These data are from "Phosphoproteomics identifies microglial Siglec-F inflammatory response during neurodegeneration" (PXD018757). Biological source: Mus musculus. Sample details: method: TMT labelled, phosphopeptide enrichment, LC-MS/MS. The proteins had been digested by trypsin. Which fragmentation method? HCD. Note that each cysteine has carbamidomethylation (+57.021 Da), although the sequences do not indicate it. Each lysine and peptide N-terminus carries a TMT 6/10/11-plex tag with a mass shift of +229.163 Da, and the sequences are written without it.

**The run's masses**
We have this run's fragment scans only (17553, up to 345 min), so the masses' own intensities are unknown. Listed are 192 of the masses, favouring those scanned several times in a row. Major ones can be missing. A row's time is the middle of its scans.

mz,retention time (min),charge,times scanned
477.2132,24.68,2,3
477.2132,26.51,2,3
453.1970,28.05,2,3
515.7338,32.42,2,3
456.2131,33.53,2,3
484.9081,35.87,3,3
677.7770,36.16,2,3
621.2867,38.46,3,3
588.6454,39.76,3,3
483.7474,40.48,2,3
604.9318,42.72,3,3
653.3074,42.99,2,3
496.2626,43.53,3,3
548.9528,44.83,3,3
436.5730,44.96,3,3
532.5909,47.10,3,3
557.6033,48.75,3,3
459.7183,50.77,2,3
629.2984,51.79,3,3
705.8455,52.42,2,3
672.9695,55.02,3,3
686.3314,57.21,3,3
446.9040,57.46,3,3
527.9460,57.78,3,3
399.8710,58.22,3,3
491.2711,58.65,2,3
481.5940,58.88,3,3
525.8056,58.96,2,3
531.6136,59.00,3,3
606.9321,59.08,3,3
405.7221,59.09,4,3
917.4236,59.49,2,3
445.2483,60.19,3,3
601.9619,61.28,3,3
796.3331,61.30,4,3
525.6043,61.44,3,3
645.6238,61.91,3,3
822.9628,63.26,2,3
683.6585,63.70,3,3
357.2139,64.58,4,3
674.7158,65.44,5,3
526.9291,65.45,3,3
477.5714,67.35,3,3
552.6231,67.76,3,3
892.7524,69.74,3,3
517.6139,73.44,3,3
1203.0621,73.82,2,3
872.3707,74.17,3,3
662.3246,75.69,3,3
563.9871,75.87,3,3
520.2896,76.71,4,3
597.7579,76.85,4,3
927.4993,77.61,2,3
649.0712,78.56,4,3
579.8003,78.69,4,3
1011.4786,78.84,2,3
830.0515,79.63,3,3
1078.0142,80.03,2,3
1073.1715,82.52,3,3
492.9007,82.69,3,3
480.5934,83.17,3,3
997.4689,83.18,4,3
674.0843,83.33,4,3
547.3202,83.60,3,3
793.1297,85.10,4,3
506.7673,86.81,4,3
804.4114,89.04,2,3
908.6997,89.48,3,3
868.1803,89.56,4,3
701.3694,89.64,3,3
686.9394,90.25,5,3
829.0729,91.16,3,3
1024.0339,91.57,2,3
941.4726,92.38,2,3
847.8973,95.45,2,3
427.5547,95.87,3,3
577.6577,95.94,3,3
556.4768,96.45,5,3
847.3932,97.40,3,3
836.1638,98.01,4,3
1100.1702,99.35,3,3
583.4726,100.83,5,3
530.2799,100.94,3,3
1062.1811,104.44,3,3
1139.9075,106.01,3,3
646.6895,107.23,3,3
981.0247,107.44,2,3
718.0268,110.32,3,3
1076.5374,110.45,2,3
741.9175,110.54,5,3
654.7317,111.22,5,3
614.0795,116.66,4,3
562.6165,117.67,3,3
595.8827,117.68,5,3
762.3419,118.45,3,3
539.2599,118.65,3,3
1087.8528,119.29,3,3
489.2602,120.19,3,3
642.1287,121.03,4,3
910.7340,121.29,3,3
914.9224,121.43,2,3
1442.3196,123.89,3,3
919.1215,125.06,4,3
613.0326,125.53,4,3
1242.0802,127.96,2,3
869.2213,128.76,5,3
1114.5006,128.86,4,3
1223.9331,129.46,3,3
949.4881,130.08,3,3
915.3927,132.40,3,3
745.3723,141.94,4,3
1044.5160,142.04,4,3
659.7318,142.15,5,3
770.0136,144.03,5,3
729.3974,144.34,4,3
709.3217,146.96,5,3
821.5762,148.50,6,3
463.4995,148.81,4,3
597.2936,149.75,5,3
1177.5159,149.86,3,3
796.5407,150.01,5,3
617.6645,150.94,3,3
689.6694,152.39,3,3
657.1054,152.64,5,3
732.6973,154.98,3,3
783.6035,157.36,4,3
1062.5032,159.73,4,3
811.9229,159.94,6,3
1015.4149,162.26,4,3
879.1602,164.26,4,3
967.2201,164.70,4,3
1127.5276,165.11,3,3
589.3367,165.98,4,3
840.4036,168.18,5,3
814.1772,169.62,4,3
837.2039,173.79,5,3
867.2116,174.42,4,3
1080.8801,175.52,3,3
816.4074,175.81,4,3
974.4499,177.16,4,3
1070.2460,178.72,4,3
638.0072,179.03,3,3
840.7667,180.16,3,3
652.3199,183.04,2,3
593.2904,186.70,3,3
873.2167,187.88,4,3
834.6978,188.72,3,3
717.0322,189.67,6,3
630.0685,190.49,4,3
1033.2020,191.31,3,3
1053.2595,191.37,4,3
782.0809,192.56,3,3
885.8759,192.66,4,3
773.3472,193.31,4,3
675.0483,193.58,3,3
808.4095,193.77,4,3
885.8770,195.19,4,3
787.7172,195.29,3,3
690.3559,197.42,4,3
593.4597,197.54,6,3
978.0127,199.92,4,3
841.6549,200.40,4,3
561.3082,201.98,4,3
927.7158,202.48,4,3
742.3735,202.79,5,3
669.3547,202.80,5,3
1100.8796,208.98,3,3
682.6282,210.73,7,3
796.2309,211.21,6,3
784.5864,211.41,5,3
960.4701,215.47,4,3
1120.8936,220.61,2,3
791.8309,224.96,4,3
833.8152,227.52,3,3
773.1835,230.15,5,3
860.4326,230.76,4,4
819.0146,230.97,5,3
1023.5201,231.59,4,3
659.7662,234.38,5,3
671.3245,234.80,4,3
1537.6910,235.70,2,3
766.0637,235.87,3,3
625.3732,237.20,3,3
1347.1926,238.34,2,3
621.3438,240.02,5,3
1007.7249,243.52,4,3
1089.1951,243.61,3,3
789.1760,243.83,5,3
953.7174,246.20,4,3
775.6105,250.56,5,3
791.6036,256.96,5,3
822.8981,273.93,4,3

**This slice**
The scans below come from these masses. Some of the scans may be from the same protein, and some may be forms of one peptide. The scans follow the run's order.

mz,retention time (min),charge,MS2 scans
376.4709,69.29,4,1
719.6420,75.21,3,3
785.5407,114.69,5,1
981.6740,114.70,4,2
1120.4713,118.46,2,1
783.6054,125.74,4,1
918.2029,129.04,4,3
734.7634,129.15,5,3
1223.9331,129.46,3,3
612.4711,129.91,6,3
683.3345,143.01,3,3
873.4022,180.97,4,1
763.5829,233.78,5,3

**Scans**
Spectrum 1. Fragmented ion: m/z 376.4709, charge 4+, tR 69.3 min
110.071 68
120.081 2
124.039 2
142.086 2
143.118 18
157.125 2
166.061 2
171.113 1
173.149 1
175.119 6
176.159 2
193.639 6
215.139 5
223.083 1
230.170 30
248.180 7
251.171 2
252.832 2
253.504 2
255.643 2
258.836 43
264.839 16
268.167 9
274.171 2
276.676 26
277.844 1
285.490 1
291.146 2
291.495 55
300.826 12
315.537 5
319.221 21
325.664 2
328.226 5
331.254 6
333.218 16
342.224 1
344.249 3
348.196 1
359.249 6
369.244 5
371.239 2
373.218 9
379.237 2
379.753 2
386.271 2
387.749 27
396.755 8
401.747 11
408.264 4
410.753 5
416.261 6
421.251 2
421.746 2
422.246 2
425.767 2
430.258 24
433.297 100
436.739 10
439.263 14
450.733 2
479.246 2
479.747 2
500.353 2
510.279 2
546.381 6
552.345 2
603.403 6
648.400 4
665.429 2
Best match: RPS(ph)LHGLGK
Confidence: 99%
Source protein: Kinase non-catalytic C-lobe domain-containing protein 1 (Kndc1, Q0KK55)
Fragment matches: 433.297 [y2], 110.071 [immonium H], 230.170 [intact tag], 276.676 [b3-H3PO4²⁺], 430.258 [b6-H3PO4²⁺], 143.118 [int(GL-CO)], 333.218 [b4-H3PO4²⁺], 300.826 [b5³⁺], 401.747 [b5-H3PO4²⁺], 546.381 [y3], 359.249 [y1-NH3], 603.403 [y4], 193.639 [b1²⁺], 450.733 [b5²⁺], 479.747 [b6²⁺ 13C], 665.429 [b4-H3PO4], 479.246 [b6²⁺], 552.345 [b3-H3PO4], 325.664 [b3²⁺], 386.271 [b1], 171.113 [int(GL)]

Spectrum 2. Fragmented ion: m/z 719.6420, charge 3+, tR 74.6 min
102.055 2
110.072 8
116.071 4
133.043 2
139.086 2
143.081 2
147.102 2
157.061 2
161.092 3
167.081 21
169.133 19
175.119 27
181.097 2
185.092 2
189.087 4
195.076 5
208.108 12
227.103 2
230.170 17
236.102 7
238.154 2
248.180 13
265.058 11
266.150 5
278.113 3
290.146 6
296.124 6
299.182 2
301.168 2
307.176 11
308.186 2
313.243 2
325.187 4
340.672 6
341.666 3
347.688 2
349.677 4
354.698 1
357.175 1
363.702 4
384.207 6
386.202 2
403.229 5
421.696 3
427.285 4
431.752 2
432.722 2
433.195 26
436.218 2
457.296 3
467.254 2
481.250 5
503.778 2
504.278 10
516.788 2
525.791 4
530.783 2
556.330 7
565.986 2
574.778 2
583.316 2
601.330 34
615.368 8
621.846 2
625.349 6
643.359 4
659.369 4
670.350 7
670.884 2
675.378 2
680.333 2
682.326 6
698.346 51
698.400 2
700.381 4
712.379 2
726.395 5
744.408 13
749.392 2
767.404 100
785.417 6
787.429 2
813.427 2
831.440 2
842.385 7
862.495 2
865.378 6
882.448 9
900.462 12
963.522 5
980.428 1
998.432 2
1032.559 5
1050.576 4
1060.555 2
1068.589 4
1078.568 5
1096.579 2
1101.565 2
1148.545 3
Best match: VQLCGAGS(ph)S(ph)PEPEHGSR
Confidence: 90%
Source protein: Brain-enriched guanylate kinase-associated protein (Begain, Q68EF6)
Fragment matches: 175.119 [y1], 230.170 [intact tag], 110.072 [immonium H], 682.326 [y6], 341.666 [y6²⁺], 457.296 [b2], 787.429 [b5], 102.055 [immonium E], 133.043 [immonium C(cam)]

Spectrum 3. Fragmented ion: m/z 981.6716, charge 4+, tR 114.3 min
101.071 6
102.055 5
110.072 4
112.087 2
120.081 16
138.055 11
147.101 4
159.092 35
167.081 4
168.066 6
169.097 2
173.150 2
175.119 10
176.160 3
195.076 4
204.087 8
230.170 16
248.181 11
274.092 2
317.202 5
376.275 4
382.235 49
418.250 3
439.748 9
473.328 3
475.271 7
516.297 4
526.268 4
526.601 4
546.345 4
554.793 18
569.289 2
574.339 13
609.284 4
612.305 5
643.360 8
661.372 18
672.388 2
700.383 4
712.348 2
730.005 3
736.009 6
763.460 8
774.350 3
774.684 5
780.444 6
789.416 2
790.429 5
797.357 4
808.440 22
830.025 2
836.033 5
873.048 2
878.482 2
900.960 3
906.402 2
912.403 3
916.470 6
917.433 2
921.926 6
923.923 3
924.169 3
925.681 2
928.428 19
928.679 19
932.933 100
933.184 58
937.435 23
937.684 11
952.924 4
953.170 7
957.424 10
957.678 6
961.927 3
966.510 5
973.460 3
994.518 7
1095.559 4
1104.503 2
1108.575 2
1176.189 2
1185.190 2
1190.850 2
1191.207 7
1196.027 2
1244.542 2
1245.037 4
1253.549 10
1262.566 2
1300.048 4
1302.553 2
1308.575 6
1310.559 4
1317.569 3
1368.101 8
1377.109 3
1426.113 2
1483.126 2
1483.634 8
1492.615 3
Best match: STGVSFWTQDS(ph)DENEQERQS(ph)DTEDGSSKR
Confidence: 80%
Runners-up: STGVSFWT(ph)QDSDENEQERQS(ph)DTEDGSSKR (confidence 10%); STGVSFWT(ph)QDS(ph)DENEQERQSDTEDGSSKR (confidence 5%)
Source protein: Protein phosphatase 1 regulatory subunit 12A (Ppp1r12a, Q9DBR7)
Fragment matches (first sequence): 382.235 [y5²⁺], 159.092 [immonium W], 808.440 [b6], 661.372 [b5], 554.793 [y8²⁺], 230.170 [intact tag], 120.081 [immonium F], 574.339 [b4], 957.424 [y14-H2O²⁺], 175.119 [y1], 439.748 [y6²⁺], 643.360 [b5-H2O], 763.460 [y5], 475.271 [b3], 994.518 [b7], 780.444 [a6], 101.071 [immonium Q], 317.202 [b1], 612.305 [y9²⁺], 790.429 [b6-H2O], 102.055 [immonium E], 546.345 [a4], 1095.559 [b8], 418.250 [b2], 878.482 [y6], 1108.575 [y8], 112.087 [immonium R-NH3]

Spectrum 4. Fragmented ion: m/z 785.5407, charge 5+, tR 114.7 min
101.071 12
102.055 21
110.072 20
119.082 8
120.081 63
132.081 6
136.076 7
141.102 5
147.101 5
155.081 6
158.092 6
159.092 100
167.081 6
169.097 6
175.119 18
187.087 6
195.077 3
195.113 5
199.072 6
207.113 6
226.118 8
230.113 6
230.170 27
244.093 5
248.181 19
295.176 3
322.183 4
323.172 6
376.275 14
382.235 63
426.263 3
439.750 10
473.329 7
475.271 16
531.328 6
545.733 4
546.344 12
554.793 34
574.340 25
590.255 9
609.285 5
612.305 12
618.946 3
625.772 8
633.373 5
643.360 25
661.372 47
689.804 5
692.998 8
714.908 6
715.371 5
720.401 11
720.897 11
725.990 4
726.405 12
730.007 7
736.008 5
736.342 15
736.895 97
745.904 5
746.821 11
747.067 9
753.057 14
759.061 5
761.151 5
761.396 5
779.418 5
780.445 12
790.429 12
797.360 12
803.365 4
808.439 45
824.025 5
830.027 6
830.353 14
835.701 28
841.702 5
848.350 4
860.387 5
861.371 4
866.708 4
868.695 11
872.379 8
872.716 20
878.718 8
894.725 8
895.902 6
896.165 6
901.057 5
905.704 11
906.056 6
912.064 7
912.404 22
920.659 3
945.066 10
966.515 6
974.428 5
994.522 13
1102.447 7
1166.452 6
Best match: STGVSFWTQDS(ph)DENEQERQS(ph)DTEDGSSKR
Confidence: 35%
Runners-up: STGVSFWT(ph)QDS(ph)DENEQERQSDTEDGSSKR (confidence 30%); STGVSFWT(ph)QDSDENEQERQS(ph)DTEDGSSKR (confidence 20%)
Source protein: Protein phosphatase 1 regulatory subunit 12A (Ppp1r12a, Q9DBR7)
Fragment matches (first sequence): 159.092 [immonium W], 120.081 [immonium F], 382.235 [y5²⁺], 661.372 [b5], 808.439 [b6], 554.793 [y8²⁺], 230.170 [intact tag], 574.340 [b4], 643.360 [b5-H2O], 102.055 [immonium E], 175.119 [y1], 475.271 [b3], 994.522 [b7], 780.445 [a6], 612.305 [y9²⁺], 101.071 [immonium Q], 546.344 [a4], 790.429 [b6-H2O], 439.750 [y6²⁺], 158.092 [y1-NH3], 633.373 [a5]

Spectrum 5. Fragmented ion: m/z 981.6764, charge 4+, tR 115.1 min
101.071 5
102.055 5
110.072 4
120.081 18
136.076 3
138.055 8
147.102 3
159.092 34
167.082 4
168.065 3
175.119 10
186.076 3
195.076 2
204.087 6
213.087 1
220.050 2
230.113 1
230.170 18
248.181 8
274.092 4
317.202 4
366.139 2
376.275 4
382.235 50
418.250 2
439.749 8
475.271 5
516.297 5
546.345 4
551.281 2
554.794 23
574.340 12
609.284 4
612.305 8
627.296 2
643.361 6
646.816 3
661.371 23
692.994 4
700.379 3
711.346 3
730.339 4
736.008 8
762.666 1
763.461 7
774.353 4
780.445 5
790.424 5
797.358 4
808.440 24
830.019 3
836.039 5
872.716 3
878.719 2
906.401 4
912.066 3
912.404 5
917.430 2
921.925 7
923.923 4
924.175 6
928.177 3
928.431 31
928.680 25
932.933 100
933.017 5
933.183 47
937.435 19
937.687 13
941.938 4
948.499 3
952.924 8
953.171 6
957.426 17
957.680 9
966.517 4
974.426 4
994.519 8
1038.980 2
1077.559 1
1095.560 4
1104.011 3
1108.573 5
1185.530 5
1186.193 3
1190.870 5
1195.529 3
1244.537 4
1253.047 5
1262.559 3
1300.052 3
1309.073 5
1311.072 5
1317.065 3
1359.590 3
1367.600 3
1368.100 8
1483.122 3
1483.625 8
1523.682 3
Best match: STGVSFWTQDS(ph)DENEQERQS(ph)DTEDGSSKR
Confidence: 90%
Runners-up: STGVSFWT(ph)QDSDENEQERQS(ph)DTEDGSSKR (confidence 5%)
Source protein: Protein phosphatase 1 regulatory subunit 12A (Ppp1r12a, Q9DBR7)
Fragment matches (first sequence): 382.235 [y5²⁺], 159.092 [immonium W], 808.440 [b6], 554.794 [y8²⁺], 661.371 [b5], 230.170 [intact tag], 120.081 [immonium F], 957.426 [y14-H2O²⁺], 574.340 [b4], 175.119 [y1], 994.519 [b7], 439.749 [y6²⁺], 612.305 [y9²⁺], 763.461 [y5], 643.361 [b5-H2O], 790.424 [b6-H2O], 780.445 [a6], 475.271 [b3], 102.055 [immonium E], 101.071 [immonium Q], 1108.573 [y8], 546.345 [a4], 1095.560 [b8], 317.202 [b1], 646.816 [y10-H3PO4²⁺], 418.250 [b2], 1077.559 [b8-H2O]

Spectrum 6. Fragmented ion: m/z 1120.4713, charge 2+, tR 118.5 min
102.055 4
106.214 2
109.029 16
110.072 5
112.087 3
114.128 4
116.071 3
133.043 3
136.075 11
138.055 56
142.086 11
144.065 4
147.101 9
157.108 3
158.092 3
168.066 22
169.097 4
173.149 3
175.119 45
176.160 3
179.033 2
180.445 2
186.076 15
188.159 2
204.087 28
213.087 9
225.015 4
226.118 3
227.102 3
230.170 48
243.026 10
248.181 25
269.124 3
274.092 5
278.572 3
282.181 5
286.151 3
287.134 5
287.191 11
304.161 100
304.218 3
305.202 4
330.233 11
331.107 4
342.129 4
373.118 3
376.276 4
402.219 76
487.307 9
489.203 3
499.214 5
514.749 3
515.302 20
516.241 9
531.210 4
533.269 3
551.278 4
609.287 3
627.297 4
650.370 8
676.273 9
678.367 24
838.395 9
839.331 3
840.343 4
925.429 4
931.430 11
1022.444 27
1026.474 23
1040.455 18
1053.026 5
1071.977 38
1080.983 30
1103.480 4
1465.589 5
Best match: GDIYCS(ph)DPALYCPDER
Confidence: 75%
Runners-up: GDIYCSDPALY(ph)CPDER (confidence 20%)
Source protein: Brain-enriched guanylate kinase-associated protein (Begain, Q68EF6)
Fragment matches (first sequence): 304.161 [y2], 402.219 [b2], 230.170 [intact tag], 175.119 [y1], 1022.444 [b7-H3PO4], 678.367 [b4], 515.302 [b3], 287.191 [b1], 136.075 [immonium Y], 516.241 [y4], 213.087 [int(DP)], 838.395 [b5], 487.307 [a3], 676.273 [y5], 650.370 [a4], 499.214 [y4-NH3], 282.181 [int(PAL)], 287.134 [y2-NH3], 342.129 [int(PDE)], 102.055 [immonium E], 169.097 [int(PA)], 1103.480 [y9-NH3], 112.087 [immonium R-NH3], 839.331 [y6], 133.043 [immonium C(cam)], 157.108 [y1-H2O], 158.092 [y1-NH3], 373.118 [int(CPD)], 286.151 [y2-H2O]

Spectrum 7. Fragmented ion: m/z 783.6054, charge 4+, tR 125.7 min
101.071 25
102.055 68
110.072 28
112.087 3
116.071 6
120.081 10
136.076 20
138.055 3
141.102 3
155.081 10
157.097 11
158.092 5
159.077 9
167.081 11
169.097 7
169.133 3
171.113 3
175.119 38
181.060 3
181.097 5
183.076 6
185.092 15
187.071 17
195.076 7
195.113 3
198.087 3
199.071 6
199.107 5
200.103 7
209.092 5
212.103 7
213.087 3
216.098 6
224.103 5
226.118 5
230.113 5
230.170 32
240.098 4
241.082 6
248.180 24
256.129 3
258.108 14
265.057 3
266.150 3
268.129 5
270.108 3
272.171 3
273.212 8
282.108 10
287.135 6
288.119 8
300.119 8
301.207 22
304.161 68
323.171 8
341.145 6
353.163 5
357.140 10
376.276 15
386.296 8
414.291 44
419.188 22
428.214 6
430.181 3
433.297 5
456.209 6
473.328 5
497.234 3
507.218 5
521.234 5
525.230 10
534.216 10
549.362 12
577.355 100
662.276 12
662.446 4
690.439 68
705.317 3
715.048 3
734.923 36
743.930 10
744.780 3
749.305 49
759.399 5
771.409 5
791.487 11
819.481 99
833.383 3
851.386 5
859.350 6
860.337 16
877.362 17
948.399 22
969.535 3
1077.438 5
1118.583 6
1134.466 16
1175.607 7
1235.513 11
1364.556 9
Best match: ALYLEPSDGVS(ph)PTQETGEAQSQDDER
Confidence: 90%
Runners-up: ALYLEPSDGVSPT(ph)QETGEAQSQDDER (confidence 5%)
Source protein: Myotubularin-related protein 5 (Sbf1, Q6ZPE2)
Fragment matches (first sequence): 577.355 [b3], 819.481 [b5], 102.055 [immonium E], 690.439 [b4], 304.161 [y2], 749.305 [y6], 414.291 [b2], 175.119 [y1], 230.170 [intact tag], 101.071 [immonium Q], 948.399 [y8], 419.188 [y3], 301.207 [b1], 136.076 [immonium Y], 187.071 [int(GE)], 877.362 [y7], 1134.466 [y10], 860.337 [y7-NH3], 185.092 [int(PS)], 258.108 [int(QE)], 662.276 [y5], 549.362 [a3], 791.487 [a5], 167.081 [int(PS-H2O)], 1235.513 [y11], 157.097 [int(GV)], 357.140 [int(PSDG)], 534.216 [y4], 282.108 [int(PSD-H2O)], 159.077 [int(TG)], 1364.556 [y12], 300.119 [int(PSD)], 386.296 [a2], 273.212 [a1], 288.119 [int(ETG)], 200.103 [int(AQ)], 212.103 [int(TQ-H2O)], 1175.607 [b9], 216.098 [int(QS)], 859.350 [y7-H2O], 456.209 [int(PTQE)], 287.135 [y2-NH3], 1118.583 [b8], 1077.438 [y9], 230.113 [int(TQ)], 181.097 [int(PT-H2O)], 199.107 [int(PT)], 158.092 [y1-NH3], 240.098 [int(QE-H2O)], 662.446 [a4], 265.057 [int(S(ph)P)], 112.087 [immonium R-NH3], 270.108 [int(ETG-H2O)], 198.087 [int(QS-H2O)], 171.113 [int(PT-CO)], 430.181 [y7-H2O²⁺]

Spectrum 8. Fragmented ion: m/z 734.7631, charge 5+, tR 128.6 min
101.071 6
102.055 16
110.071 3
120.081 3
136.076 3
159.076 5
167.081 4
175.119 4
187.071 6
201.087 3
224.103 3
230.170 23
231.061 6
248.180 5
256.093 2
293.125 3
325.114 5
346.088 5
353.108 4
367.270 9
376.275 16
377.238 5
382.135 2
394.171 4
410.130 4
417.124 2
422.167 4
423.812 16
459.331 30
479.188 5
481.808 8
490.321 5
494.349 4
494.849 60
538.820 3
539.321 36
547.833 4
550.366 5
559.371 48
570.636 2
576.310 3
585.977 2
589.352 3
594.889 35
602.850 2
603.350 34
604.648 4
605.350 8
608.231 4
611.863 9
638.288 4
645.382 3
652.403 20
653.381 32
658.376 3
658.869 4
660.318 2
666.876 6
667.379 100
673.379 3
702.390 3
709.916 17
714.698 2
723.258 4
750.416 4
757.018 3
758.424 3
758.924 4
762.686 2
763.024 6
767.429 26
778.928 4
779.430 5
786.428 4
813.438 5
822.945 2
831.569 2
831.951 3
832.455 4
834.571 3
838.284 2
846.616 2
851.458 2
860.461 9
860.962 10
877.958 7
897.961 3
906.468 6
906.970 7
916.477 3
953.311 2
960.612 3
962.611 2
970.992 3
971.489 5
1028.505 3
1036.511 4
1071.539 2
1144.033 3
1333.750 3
Best match: FIDKDQQPS(ph)GS(ph)EGEDDDAEAALKK
Confidence: 99%
Source protein: THUMP domain-containing protein 1 (Thumpd1, Q99J36)
Fragment matches: 667.379 [b7²⁺], 494.849 [y5²⁺], 559.371 [y6²⁺], 539.321 [b5²⁺], 594.889 [y7²⁺], 603.350 [b6²⁺], 459.331 [y4²⁺], 767.429 [y10²⁺], 230.170 [intact tag], 652.403 [y8²⁺], 709.916 [y9²⁺], 423.812 [y3²⁺], 376.275 [y1], 102.055 [immonium E], 860.962 [y12²⁺ 13C], 367.270 [y2²⁺], 860.461 [y12²⁺], 605.350 [b3], 481.808 [b4²⁺], 231.061 [int(DD)], 101.071 [immonium Q], 187.071 [int(EG)], 377.238 [b1], 490.321 [b2], 550.366 [y6-H2O²⁺], 346.088 [int(DDD)], 159.076 [int(EG-CO)], 779.430 [b10-H3PO4²⁺ 13C], 758.924 [y10-H2O²⁺ 13C], 658.869 [b7-NH3²⁺], 750.416 [b9-H3PO4²⁺], 832.455 [y11²⁺ 13C], 778.928 [b10-H3PO4²⁺], 1333.750 [b7], 120.081 [immonium F], 201.087 [int(AE)], 658.376 [b7-H2O²⁺], 758.424 [y10-H2O²⁺], 831.951 [y11²⁺], 916.477 [y13-NH3²⁺], 851.458 [y12-H2O²⁺], 962.611 [b4], 417.124 [int(GEDD)], 822.945 [y11-H2O²⁺], 846.616 [y3]

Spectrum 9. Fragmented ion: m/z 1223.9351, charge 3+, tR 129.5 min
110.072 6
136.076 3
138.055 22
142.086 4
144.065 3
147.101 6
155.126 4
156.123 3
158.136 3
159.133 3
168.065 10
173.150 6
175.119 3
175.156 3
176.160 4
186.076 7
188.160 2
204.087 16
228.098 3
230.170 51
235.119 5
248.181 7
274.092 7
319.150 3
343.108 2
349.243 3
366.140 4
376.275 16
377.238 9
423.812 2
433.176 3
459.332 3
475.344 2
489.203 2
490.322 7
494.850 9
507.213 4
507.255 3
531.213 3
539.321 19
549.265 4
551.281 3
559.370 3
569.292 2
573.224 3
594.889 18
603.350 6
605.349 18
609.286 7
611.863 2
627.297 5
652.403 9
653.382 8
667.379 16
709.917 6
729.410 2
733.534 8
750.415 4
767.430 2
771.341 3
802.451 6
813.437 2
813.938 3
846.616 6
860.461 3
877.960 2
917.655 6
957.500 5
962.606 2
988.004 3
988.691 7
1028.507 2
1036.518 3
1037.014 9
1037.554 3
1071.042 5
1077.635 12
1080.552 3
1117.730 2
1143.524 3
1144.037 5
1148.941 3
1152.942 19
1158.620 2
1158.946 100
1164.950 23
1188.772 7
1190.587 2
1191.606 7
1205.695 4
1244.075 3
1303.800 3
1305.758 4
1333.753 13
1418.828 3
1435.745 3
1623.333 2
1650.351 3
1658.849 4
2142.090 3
The same neutral mass as scan 8, at another charge. Recurring here: that scan's y4²⁺, y5²⁺, y6²⁺, y7²⁺, y8²⁺, y9²⁺, y10²⁺ and y12²⁺.
Best match: FIDKDQQPS(ph)GS(ph)EGEDDDAEAALKK
Confidence: 99%
Source protein: THUMP domain-containing protein 1 (Thumpd1, Q99J36)
Fragment matches: 230.170 [intact tag], 539.321 [b5²⁺], 605.349 [b3], 594.889 [y7²⁺], 667.379 [b7²⁺], 376.275 [y1], 1333.753 [b7], 1077.635 [b5], 377.238 [b1], 494.850 [y5²⁺], 652.403 [y8²⁺], 733.534 [y2], 490.322 [b2], 1188.772 [y7], 988.691 [y5], 846.616 [y3], 917.655 [y4], 709.917 [y9²⁺], 603.350 [b6²⁺], 750.415 [b9-H3PO4²⁺], 1305.758 [a7], 1205.695 [b6], 1303.800 [y8], 349.243 [a1], 459.332 [y4²⁺], 1418.828 [y9], 988.004 [y15-H3PO4²⁺], 860.461 [y12²⁺], 559.370 [y6²⁺], 767.430 [y10²⁺], 962.606 [b4], 729.410 [int(KDQQ)], 423.812 [y3²⁺], 1117.730 [y6]

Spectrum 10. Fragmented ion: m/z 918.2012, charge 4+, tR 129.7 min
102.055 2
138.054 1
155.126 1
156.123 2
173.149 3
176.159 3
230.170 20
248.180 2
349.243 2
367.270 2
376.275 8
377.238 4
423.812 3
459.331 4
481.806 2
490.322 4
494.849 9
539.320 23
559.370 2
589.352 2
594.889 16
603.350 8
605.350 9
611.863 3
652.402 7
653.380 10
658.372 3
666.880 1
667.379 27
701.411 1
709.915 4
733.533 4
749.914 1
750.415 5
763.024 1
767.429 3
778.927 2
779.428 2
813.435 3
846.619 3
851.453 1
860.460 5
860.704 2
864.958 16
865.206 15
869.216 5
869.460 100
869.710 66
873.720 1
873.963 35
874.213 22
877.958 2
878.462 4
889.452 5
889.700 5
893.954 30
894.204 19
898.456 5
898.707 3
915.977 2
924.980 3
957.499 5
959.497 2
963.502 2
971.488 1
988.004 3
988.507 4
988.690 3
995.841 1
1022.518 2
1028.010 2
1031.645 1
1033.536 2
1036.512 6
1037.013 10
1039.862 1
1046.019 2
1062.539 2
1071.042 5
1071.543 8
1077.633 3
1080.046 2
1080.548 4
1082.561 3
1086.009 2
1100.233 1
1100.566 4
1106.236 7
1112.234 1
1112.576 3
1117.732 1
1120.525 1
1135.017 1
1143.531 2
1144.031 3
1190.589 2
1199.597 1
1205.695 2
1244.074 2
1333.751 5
Same neutral mass as scan 8, at another charge. Shared peaks include scan 8's y4²⁺, y5²⁺, y6²⁺, y7²⁺, y8²⁺, y9²⁺, y10²⁺ and y12²⁺.
Best match: FIDKDQQPS(ph)GS(ph)EGEDDDAEAALKK
Confidence: 99%
Source protein: THUMP domain-containing protein 1 (Thumpd1, Q99J36)
Fragment matches: 667.379 [b7²⁺], 539.320 [b5²⁺], 230.170 [intact tag], 594.889 [y7²⁺], 605.350 [b3], 494.849 [y5²⁺], 376.275 [y1], 603.350 [b6²⁺], 652.402 [y8²⁺], 860.460 [y12²⁺], 1333.751 [b7], 750.415 [b9-H3PO4²⁺], 377.238 [b1], 709.915 [y9²⁺], 733.533 [y2], 988.507 [y15-H3PO4²⁺ 13C], 459.331 [y4²⁺], 490.322 [b2], 846.619 [y3], 767.429 [y10²⁺], 423.812 [y3²⁺], 1077.633 [b5], 924.980 [y13²⁺], 988.690 [y5], 658.372 [b7-H2O²⁺], 988.004 [y15-H3PO4²⁺], 559.370 [y6²⁺], 915.977 [y13-H2O²⁺], 779.428 [b10-H3PO4²⁺ 13C], 367.270 [y2²⁺], 349.243 [a1], 778.927 [b10-H3PO4²⁺], 1205.695 [b6], 959.497 [y14-H3PO4²⁺], 102.055 [immonium E], 481.806 [b4²⁺], 1117.732 [y6], 851.453 [y12-H2O²⁺]

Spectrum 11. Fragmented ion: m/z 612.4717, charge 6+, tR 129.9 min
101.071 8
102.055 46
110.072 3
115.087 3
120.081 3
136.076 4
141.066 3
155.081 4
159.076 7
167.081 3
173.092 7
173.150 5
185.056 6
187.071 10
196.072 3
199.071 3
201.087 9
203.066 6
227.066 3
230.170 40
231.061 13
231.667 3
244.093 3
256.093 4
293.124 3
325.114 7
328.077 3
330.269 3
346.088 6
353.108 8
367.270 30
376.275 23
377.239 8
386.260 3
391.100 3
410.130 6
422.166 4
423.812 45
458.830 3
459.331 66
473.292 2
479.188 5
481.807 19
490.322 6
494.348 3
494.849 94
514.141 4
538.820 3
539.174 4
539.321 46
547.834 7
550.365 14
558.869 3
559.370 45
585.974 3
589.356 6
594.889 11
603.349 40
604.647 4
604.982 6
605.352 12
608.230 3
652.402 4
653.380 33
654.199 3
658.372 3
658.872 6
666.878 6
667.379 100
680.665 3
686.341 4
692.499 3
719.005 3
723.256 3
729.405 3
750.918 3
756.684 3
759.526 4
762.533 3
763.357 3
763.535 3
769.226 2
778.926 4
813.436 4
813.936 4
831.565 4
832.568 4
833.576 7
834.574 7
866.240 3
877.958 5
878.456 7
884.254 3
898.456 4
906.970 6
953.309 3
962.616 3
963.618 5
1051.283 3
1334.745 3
The same neutral mass as scan 9, in a different charge state and at about the same time. The peaks in common include scan 9's b7²⁺, y1, y3²⁺, y4²⁺, y5²⁺, y6²⁺, y7²⁺ and y8²⁺.
Best match: FIDKDQQPS(ph)GS(ph)EGEDDDAEAALKK
Confidence: 99%
Source protein: THUMP domain-containing protein 1 (Thumpd1, Q99J36)
Fragment matches: 667.379 [b7²⁺], 494.849 [y5²⁺], 459.331 [y4²⁺], 539.321 [b5²⁺], 102.055 [immonium E], 559.370 [y6²⁺], 423.812 [y3²⁺], 603.349 [b6²⁺], 230.170 [intact tag], 367.270 [y2²⁺], 376.275 [y1], 481.807 [b4²⁺], 550.365 [y6-H2O²⁺], 231.061 [int(DD)], 605.352 [b3], 594.889 [y7²⁺], 187.071 [int(EG)], 201.087 [int(AE)], 377.239 [b1], 101.071 [immonium Q], 173.092 [int(AE-CO)], 159.076 [int(EG-CO)], 490.322 [b2], 346.088 [int(DDD)], 658.872 [b7-NH3²⁺], 203.066 [int(DD-CO)], 778.926 [b10-H3PO4²⁺], 652.402 [y8²⁺], 658.372 [b7-H2O²⁺], 244.093 [int(DQ)], 120.081 [immonium F], 729.405 [int(KDQQ)], 473.292 [b4-NH3²⁺]

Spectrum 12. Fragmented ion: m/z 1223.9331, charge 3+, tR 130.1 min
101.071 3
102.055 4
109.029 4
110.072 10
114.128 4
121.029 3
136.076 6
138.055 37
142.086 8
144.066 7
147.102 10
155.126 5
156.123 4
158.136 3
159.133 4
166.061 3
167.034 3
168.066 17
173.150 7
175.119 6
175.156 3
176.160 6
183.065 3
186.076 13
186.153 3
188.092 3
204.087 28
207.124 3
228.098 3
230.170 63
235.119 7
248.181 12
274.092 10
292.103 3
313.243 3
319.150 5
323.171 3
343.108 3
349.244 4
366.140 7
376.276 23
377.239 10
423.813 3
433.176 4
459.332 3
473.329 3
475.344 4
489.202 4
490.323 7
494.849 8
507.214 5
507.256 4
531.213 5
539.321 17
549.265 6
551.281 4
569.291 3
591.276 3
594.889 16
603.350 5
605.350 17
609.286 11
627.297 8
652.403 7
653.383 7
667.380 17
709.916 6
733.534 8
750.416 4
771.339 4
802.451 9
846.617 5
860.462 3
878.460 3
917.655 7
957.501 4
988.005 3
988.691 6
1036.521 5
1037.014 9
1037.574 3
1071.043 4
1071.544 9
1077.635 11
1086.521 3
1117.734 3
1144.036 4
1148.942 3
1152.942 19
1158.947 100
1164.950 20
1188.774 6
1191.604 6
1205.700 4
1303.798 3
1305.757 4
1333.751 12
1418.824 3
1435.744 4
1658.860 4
Same neutral mass as scan 8, at another charge, but 2 min later. The peaks in common include that scan's y3, y3²⁺, y4²⁺, y5²⁺, y7²⁺, y8²⁺, y9²⁺ and y12²⁺.
Best match: FIDKDQQPS(ph)GS(ph)EGEDDDAEAALKK
Confidence: 99%
Source protein: THUMP domain-containing protein 1 (Thumpd1, Q99J36)
Fragment matches: 230.170 [intact tag], 376.276 [y1], 539.321 [b5²⁺], 605.350 [b3], 667.380 [b7²⁺], 594.889 [y7²⁺], 1333.751 [b7], 1077.635 [b5], 377.239 [b1], 733.534 [y2], 494.849 [y5²⁺], 652.403 [y8²⁺], 490.323 [b2], 917.655 [y4], 709.916 [y9²⁺], 988.691 [y5], 1188.774 [y7], 603.350 [b6²⁺], 846.617 [y3], 102.055 [immonium E], 750.416 [b9-H3PO4²⁺], 349.244 [a1], 1305.757 [a7], 1205.700 [b6], 1303.798 [y8], 860.462 [y12²⁺], 459.332 [y4²⁺], 101.071 [immonium Q], 1418.824 [y9], 988.005 [y15-H3PO4²⁺], 423.813 [y3²⁺], 1117.734 [y6]

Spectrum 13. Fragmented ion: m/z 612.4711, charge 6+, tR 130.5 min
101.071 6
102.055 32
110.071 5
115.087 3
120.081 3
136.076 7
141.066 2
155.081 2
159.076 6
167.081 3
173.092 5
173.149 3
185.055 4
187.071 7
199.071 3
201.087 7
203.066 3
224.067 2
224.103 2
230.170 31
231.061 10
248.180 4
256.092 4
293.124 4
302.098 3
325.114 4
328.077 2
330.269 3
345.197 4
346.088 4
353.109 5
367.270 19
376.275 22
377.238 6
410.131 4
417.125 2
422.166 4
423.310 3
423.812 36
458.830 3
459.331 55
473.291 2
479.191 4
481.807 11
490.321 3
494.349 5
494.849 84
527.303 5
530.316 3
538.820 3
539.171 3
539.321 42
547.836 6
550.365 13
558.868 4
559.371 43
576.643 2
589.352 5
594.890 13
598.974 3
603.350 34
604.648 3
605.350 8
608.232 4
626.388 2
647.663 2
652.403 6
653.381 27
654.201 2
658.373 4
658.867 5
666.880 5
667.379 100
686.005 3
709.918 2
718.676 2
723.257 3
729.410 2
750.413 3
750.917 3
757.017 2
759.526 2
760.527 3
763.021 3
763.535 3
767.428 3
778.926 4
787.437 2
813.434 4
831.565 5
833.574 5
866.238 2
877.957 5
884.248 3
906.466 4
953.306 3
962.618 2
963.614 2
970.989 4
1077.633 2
The same neutral mass as scan 9, in a different charge state. Shared peaks include scan 9's y3²⁺, y4²⁺, y5²⁺, y6²⁺, y7²⁺, y8²⁺, y9²⁺ and y10²⁺.
Best match: FIDKDQQPS(ph)GS(ph)EGEDDDAEAALKK
Confidence: 99%
Source protein: THUMP domain-containing protein 1 (Thumpd1, Q99J36)
Fragment matches: 667.379 [b7²⁺], 494.849 [y5²⁺], 459.331 [y4²⁺], 559.371 [y6²⁺], 539.321 [b5²⁺], 423.812 [y3²⁺], 603.350 [b6²⁺], 102.055 [immonium E], 230.170 [intact tag], 376.275 [y1], 367.270 [y2²⁺], 594.890 [y7²⁺], 550.365 [y6-H2O²⁺], 481.807 [b4²⁺], 231.061 [int(DD)], 605.350 [b3], 187.071 [int(EG)], 201.087 [int(AE)], 101.071 [immonium Q], 652.403 [y8²⁺], 159.076 [int(EG-CO)], 377.238 [b1], 658.867 [b7-NH3²⁺], 173.092 [int(AE-CO)], 658.373 [b7-H2O²⁺], 346.088 [int(DDD)], 778.926 [b10-H3PO4²⁺], 203.066 [int(DD-CO)], 490.321 [b2], 120.081 [immonium F], 530.316 [b5-H2O²⁺], 750.917 [b9-H3PO4²⁺ 13C], 302.098 [int(GED)], 750.413 [b9-H3PO4²⁺], 767.428 [y10²⁺], 709.918 [y9²⁺], 417.125 [int(GEDD)], 473.291 [b4-NH3²⁺], 1077.633 [b5], 729.410 [int(KDQQ)]

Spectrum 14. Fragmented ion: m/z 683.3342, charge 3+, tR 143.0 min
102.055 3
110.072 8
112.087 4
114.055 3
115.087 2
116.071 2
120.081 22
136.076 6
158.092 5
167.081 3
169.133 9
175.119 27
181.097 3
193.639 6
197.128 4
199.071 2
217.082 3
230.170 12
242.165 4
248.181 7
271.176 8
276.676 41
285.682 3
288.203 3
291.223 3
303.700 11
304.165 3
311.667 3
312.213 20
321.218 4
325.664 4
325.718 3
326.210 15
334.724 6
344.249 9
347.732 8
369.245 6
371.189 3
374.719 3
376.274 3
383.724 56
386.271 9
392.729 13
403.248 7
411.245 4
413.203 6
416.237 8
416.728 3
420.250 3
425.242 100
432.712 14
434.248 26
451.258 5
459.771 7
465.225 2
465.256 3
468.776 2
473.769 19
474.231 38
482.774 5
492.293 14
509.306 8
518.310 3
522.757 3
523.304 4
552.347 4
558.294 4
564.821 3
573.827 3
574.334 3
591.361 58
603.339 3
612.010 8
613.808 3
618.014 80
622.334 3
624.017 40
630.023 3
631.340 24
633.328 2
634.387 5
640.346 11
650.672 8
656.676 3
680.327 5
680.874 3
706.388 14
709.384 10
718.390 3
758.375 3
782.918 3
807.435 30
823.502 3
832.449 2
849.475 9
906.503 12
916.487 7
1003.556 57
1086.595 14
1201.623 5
Best match: RPS(ph)VDT(ph)PVTDVGFLR
Confidence: 99%
Source protein: Brain-enriched guanylate kinase-associated protein (Begain, Q68EF6)
Fragment matches: 591.361 [y5], 1003.556 [y9], 383.724 [b5-H3PO4²⁺], 276.676 [b3-H3PO4²⁺], 474.231 [b6-H3PO4²⁺], 807.435 [y7], 175.119 [y1], 120.081 [immonium F], 326.210 [b4-H3PO4²⁺], 432.712 [b5²⁺], 1086.595 [y10-H3PO4], 492.293 [y4], 706.388 [y6], 906.503 [y8], 230.170 [intact tag], 386.271 [b1], 169.133 [int(PV-CO)], 650.672 [parent-H3PO4³⁺], 271.176 [y2-NH3], 193.639 [b1²⁺], 413.203 [int(PVTD)], 158.092 [y1-NH3], 1201.623 [y11-H3PO4], 680.327 [b10-H3PO4²⁺], 325.664 [b3²⁺], 112.087 [immonium R-NH3], 197.128 [int(PV)], 242.165 [b2²⁺], 552.347 [b3-H3PO4], 522.757 [b7-H3PO4²⁺], 758.375 [b12-H3PO4²⁺], 288.203 [y2], 304.165 [int(VGF)], 217.082 [int(TD)], 574.334 [y5-NH3], 199.071 [int(TD-H2O)]

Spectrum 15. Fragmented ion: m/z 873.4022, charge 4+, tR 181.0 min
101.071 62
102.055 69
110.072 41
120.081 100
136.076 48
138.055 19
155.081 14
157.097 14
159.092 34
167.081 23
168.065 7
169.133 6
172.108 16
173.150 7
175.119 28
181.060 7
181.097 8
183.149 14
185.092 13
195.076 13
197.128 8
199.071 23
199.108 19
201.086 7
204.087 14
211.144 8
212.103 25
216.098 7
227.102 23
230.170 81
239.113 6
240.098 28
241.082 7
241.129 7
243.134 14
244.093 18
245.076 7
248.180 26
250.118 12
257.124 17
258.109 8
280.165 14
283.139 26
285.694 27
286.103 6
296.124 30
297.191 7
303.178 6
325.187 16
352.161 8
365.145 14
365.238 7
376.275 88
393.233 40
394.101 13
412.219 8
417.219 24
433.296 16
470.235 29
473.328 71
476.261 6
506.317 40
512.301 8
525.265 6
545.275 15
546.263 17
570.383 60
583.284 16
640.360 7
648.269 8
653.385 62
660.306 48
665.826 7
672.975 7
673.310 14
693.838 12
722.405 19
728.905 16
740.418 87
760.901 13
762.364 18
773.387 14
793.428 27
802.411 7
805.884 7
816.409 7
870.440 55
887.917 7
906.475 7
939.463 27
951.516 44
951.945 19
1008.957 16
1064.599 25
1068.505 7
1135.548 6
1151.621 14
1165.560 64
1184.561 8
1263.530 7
Best match: YIFSPGGLSES(ph)PGQLEQQPES(ph)PLNENQR
Confidence: 95%
Source protein: Tyrosine-protein kinase receptor TYRO3 (Tyro3, P55144)
Fragment matches: 120.081 [immonium F], 740.418 [b4], 230.170 [intact tag], 102.055 [immonium E], 1165.560 [y10-H3PO4], 101.071 [immonium Q], 653.385 [b3], 870.440 [y7], 136.076 [immonium Y], 660.306 [y5], 951.516 [b7], 506.317 [b2], 393.233 [b1], 470.235 [y8-H3PO4²⁺], 175.119 [y1], 939.463 [y8-H3PO4], 283.139 [int(PGQ)], 1064.599 [b8], 212.103 [int(PGG)], 417.219 [y3], 722.405 [b4-H2O], 546.263 [y4], 583.284 [y10-H3PO4²⁺], 325.187 [int(PLN)], 1151.621 [b9], 773.387 [y6], 394.101 [int(ES(ph)P)], 412.219 [int(PGGLS)], 365.238 [a1], 1263.530 [y10], 1068.505 [y9-H3PO4], 303.178 [y2], 525.265 [int(PGQLE)]

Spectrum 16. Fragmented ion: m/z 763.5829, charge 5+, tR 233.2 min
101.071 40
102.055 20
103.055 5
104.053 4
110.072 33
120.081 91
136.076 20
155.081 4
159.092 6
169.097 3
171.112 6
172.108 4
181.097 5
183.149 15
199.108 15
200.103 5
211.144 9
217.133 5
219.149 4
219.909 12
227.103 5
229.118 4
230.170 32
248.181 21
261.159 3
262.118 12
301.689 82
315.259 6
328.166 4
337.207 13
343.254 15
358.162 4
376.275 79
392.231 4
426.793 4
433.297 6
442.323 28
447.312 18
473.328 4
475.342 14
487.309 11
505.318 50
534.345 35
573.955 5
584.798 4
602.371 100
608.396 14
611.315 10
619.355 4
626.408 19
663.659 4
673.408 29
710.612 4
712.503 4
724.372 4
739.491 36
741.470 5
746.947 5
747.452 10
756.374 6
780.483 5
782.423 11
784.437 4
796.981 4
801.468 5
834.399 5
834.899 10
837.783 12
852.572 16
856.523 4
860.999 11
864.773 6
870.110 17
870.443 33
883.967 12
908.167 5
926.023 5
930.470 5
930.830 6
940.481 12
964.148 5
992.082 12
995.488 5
Best match: KEHAT(ph)CGQT(ph)GVDNVQSAQAVELAGAAPEK
Confidence: 30%
Runners-up: KEHATCGQT(ph)GVDNVQS(ph)AQAVELAGAAPEK (confidence 20%); KEHAT(ph)CGQTGVDNVQS(ph)AQAVELAGAAPEK (confidence 10%)
Source protein: Midasin (Mdn1, A2ANY6), if the peptide is right
Fragment matches (first sequence): 602.371 [y3], 301.689 [y3²⁺], 376.275 [y1], 505.318 [y2], 101.071 [immonium Q], 110.072 [immonium H], 230.170 [intact tag], 673.408 [y4], 102.055 [immonium E], 337.207 [y4²⁺], 487.309 [y2-H2O], 801.468 [y6], 200.103 [int(AGA)], 784.437 [y6-NH3], 392.231 [y6-H2O²⁺]

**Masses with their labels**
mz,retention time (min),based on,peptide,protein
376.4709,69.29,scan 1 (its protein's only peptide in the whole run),RPS(ph)LHGLGK,Kndc1 (rests on one peptide)
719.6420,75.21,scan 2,VQLCGAGS(ph)S(ph)PEPEHGSR,Begain
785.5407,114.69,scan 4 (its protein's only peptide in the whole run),STGVSFWTQDS(ph)DENEQERQS(ph)DTEDGSSKR (site uncertain),Ppp1r12a (rests on one peptide)
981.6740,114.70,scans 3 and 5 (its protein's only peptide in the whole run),STGVSFWTQDS(ph)DENEQERQS(ph)DTEDGSSKR (site uncertain),Ppp1r12a (rests on one peptide)
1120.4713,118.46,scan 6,GDIYCS(ph)DPALYCPDER (site uncertain),Begain
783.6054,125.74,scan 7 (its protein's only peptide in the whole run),ALYLEPSDGVS(ph)PTQETGEAQSQDDER (site uncertain),Sbf1 (rests on one peptide)
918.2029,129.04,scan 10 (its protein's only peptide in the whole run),FIDKDQQPS(ph)GS(ph)EGEDDDAEAALKK,Thumpd1 (rests on one peptide)
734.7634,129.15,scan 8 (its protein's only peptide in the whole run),FIDKDQQPS(ph)GS(ph)EGEDDDAEAALKK,Thumpd1 (rests on one peptide)
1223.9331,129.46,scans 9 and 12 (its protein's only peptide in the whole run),FIDKDQQPS(ph)GS(ph)EGEDDDAEAALKK,Thumpd1 (rests on one peptide)
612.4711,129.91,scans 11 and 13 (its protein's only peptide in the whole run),FIDKDQQPS(ph)GS(ph)EGEDDDAEAALKK,Thumpd1 (rests on one peptide)
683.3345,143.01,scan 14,RPS(ph)VDT(ph)PVTDVGFLR,Begain
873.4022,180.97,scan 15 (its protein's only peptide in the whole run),YIFSPGGLSES(ph)PGQLEQQPES(ph)PLNENQR,Tyro3 (rests on one peptide)
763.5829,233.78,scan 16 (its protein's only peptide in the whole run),KEHAT(ph)CGQT(ph)GVDNVQSAQAVELAGAAPEK (only a guess),"Mdn1, if the peptide is right (rests on one peptide)"

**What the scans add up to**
- Scans 2, 6 and 14: 3 peptides of Brain-enriched guanylate kinase-associated protein (Begain, Q68EF6). These scans cover residues 224-239, 244-258 and 533-549 of its 600 residues.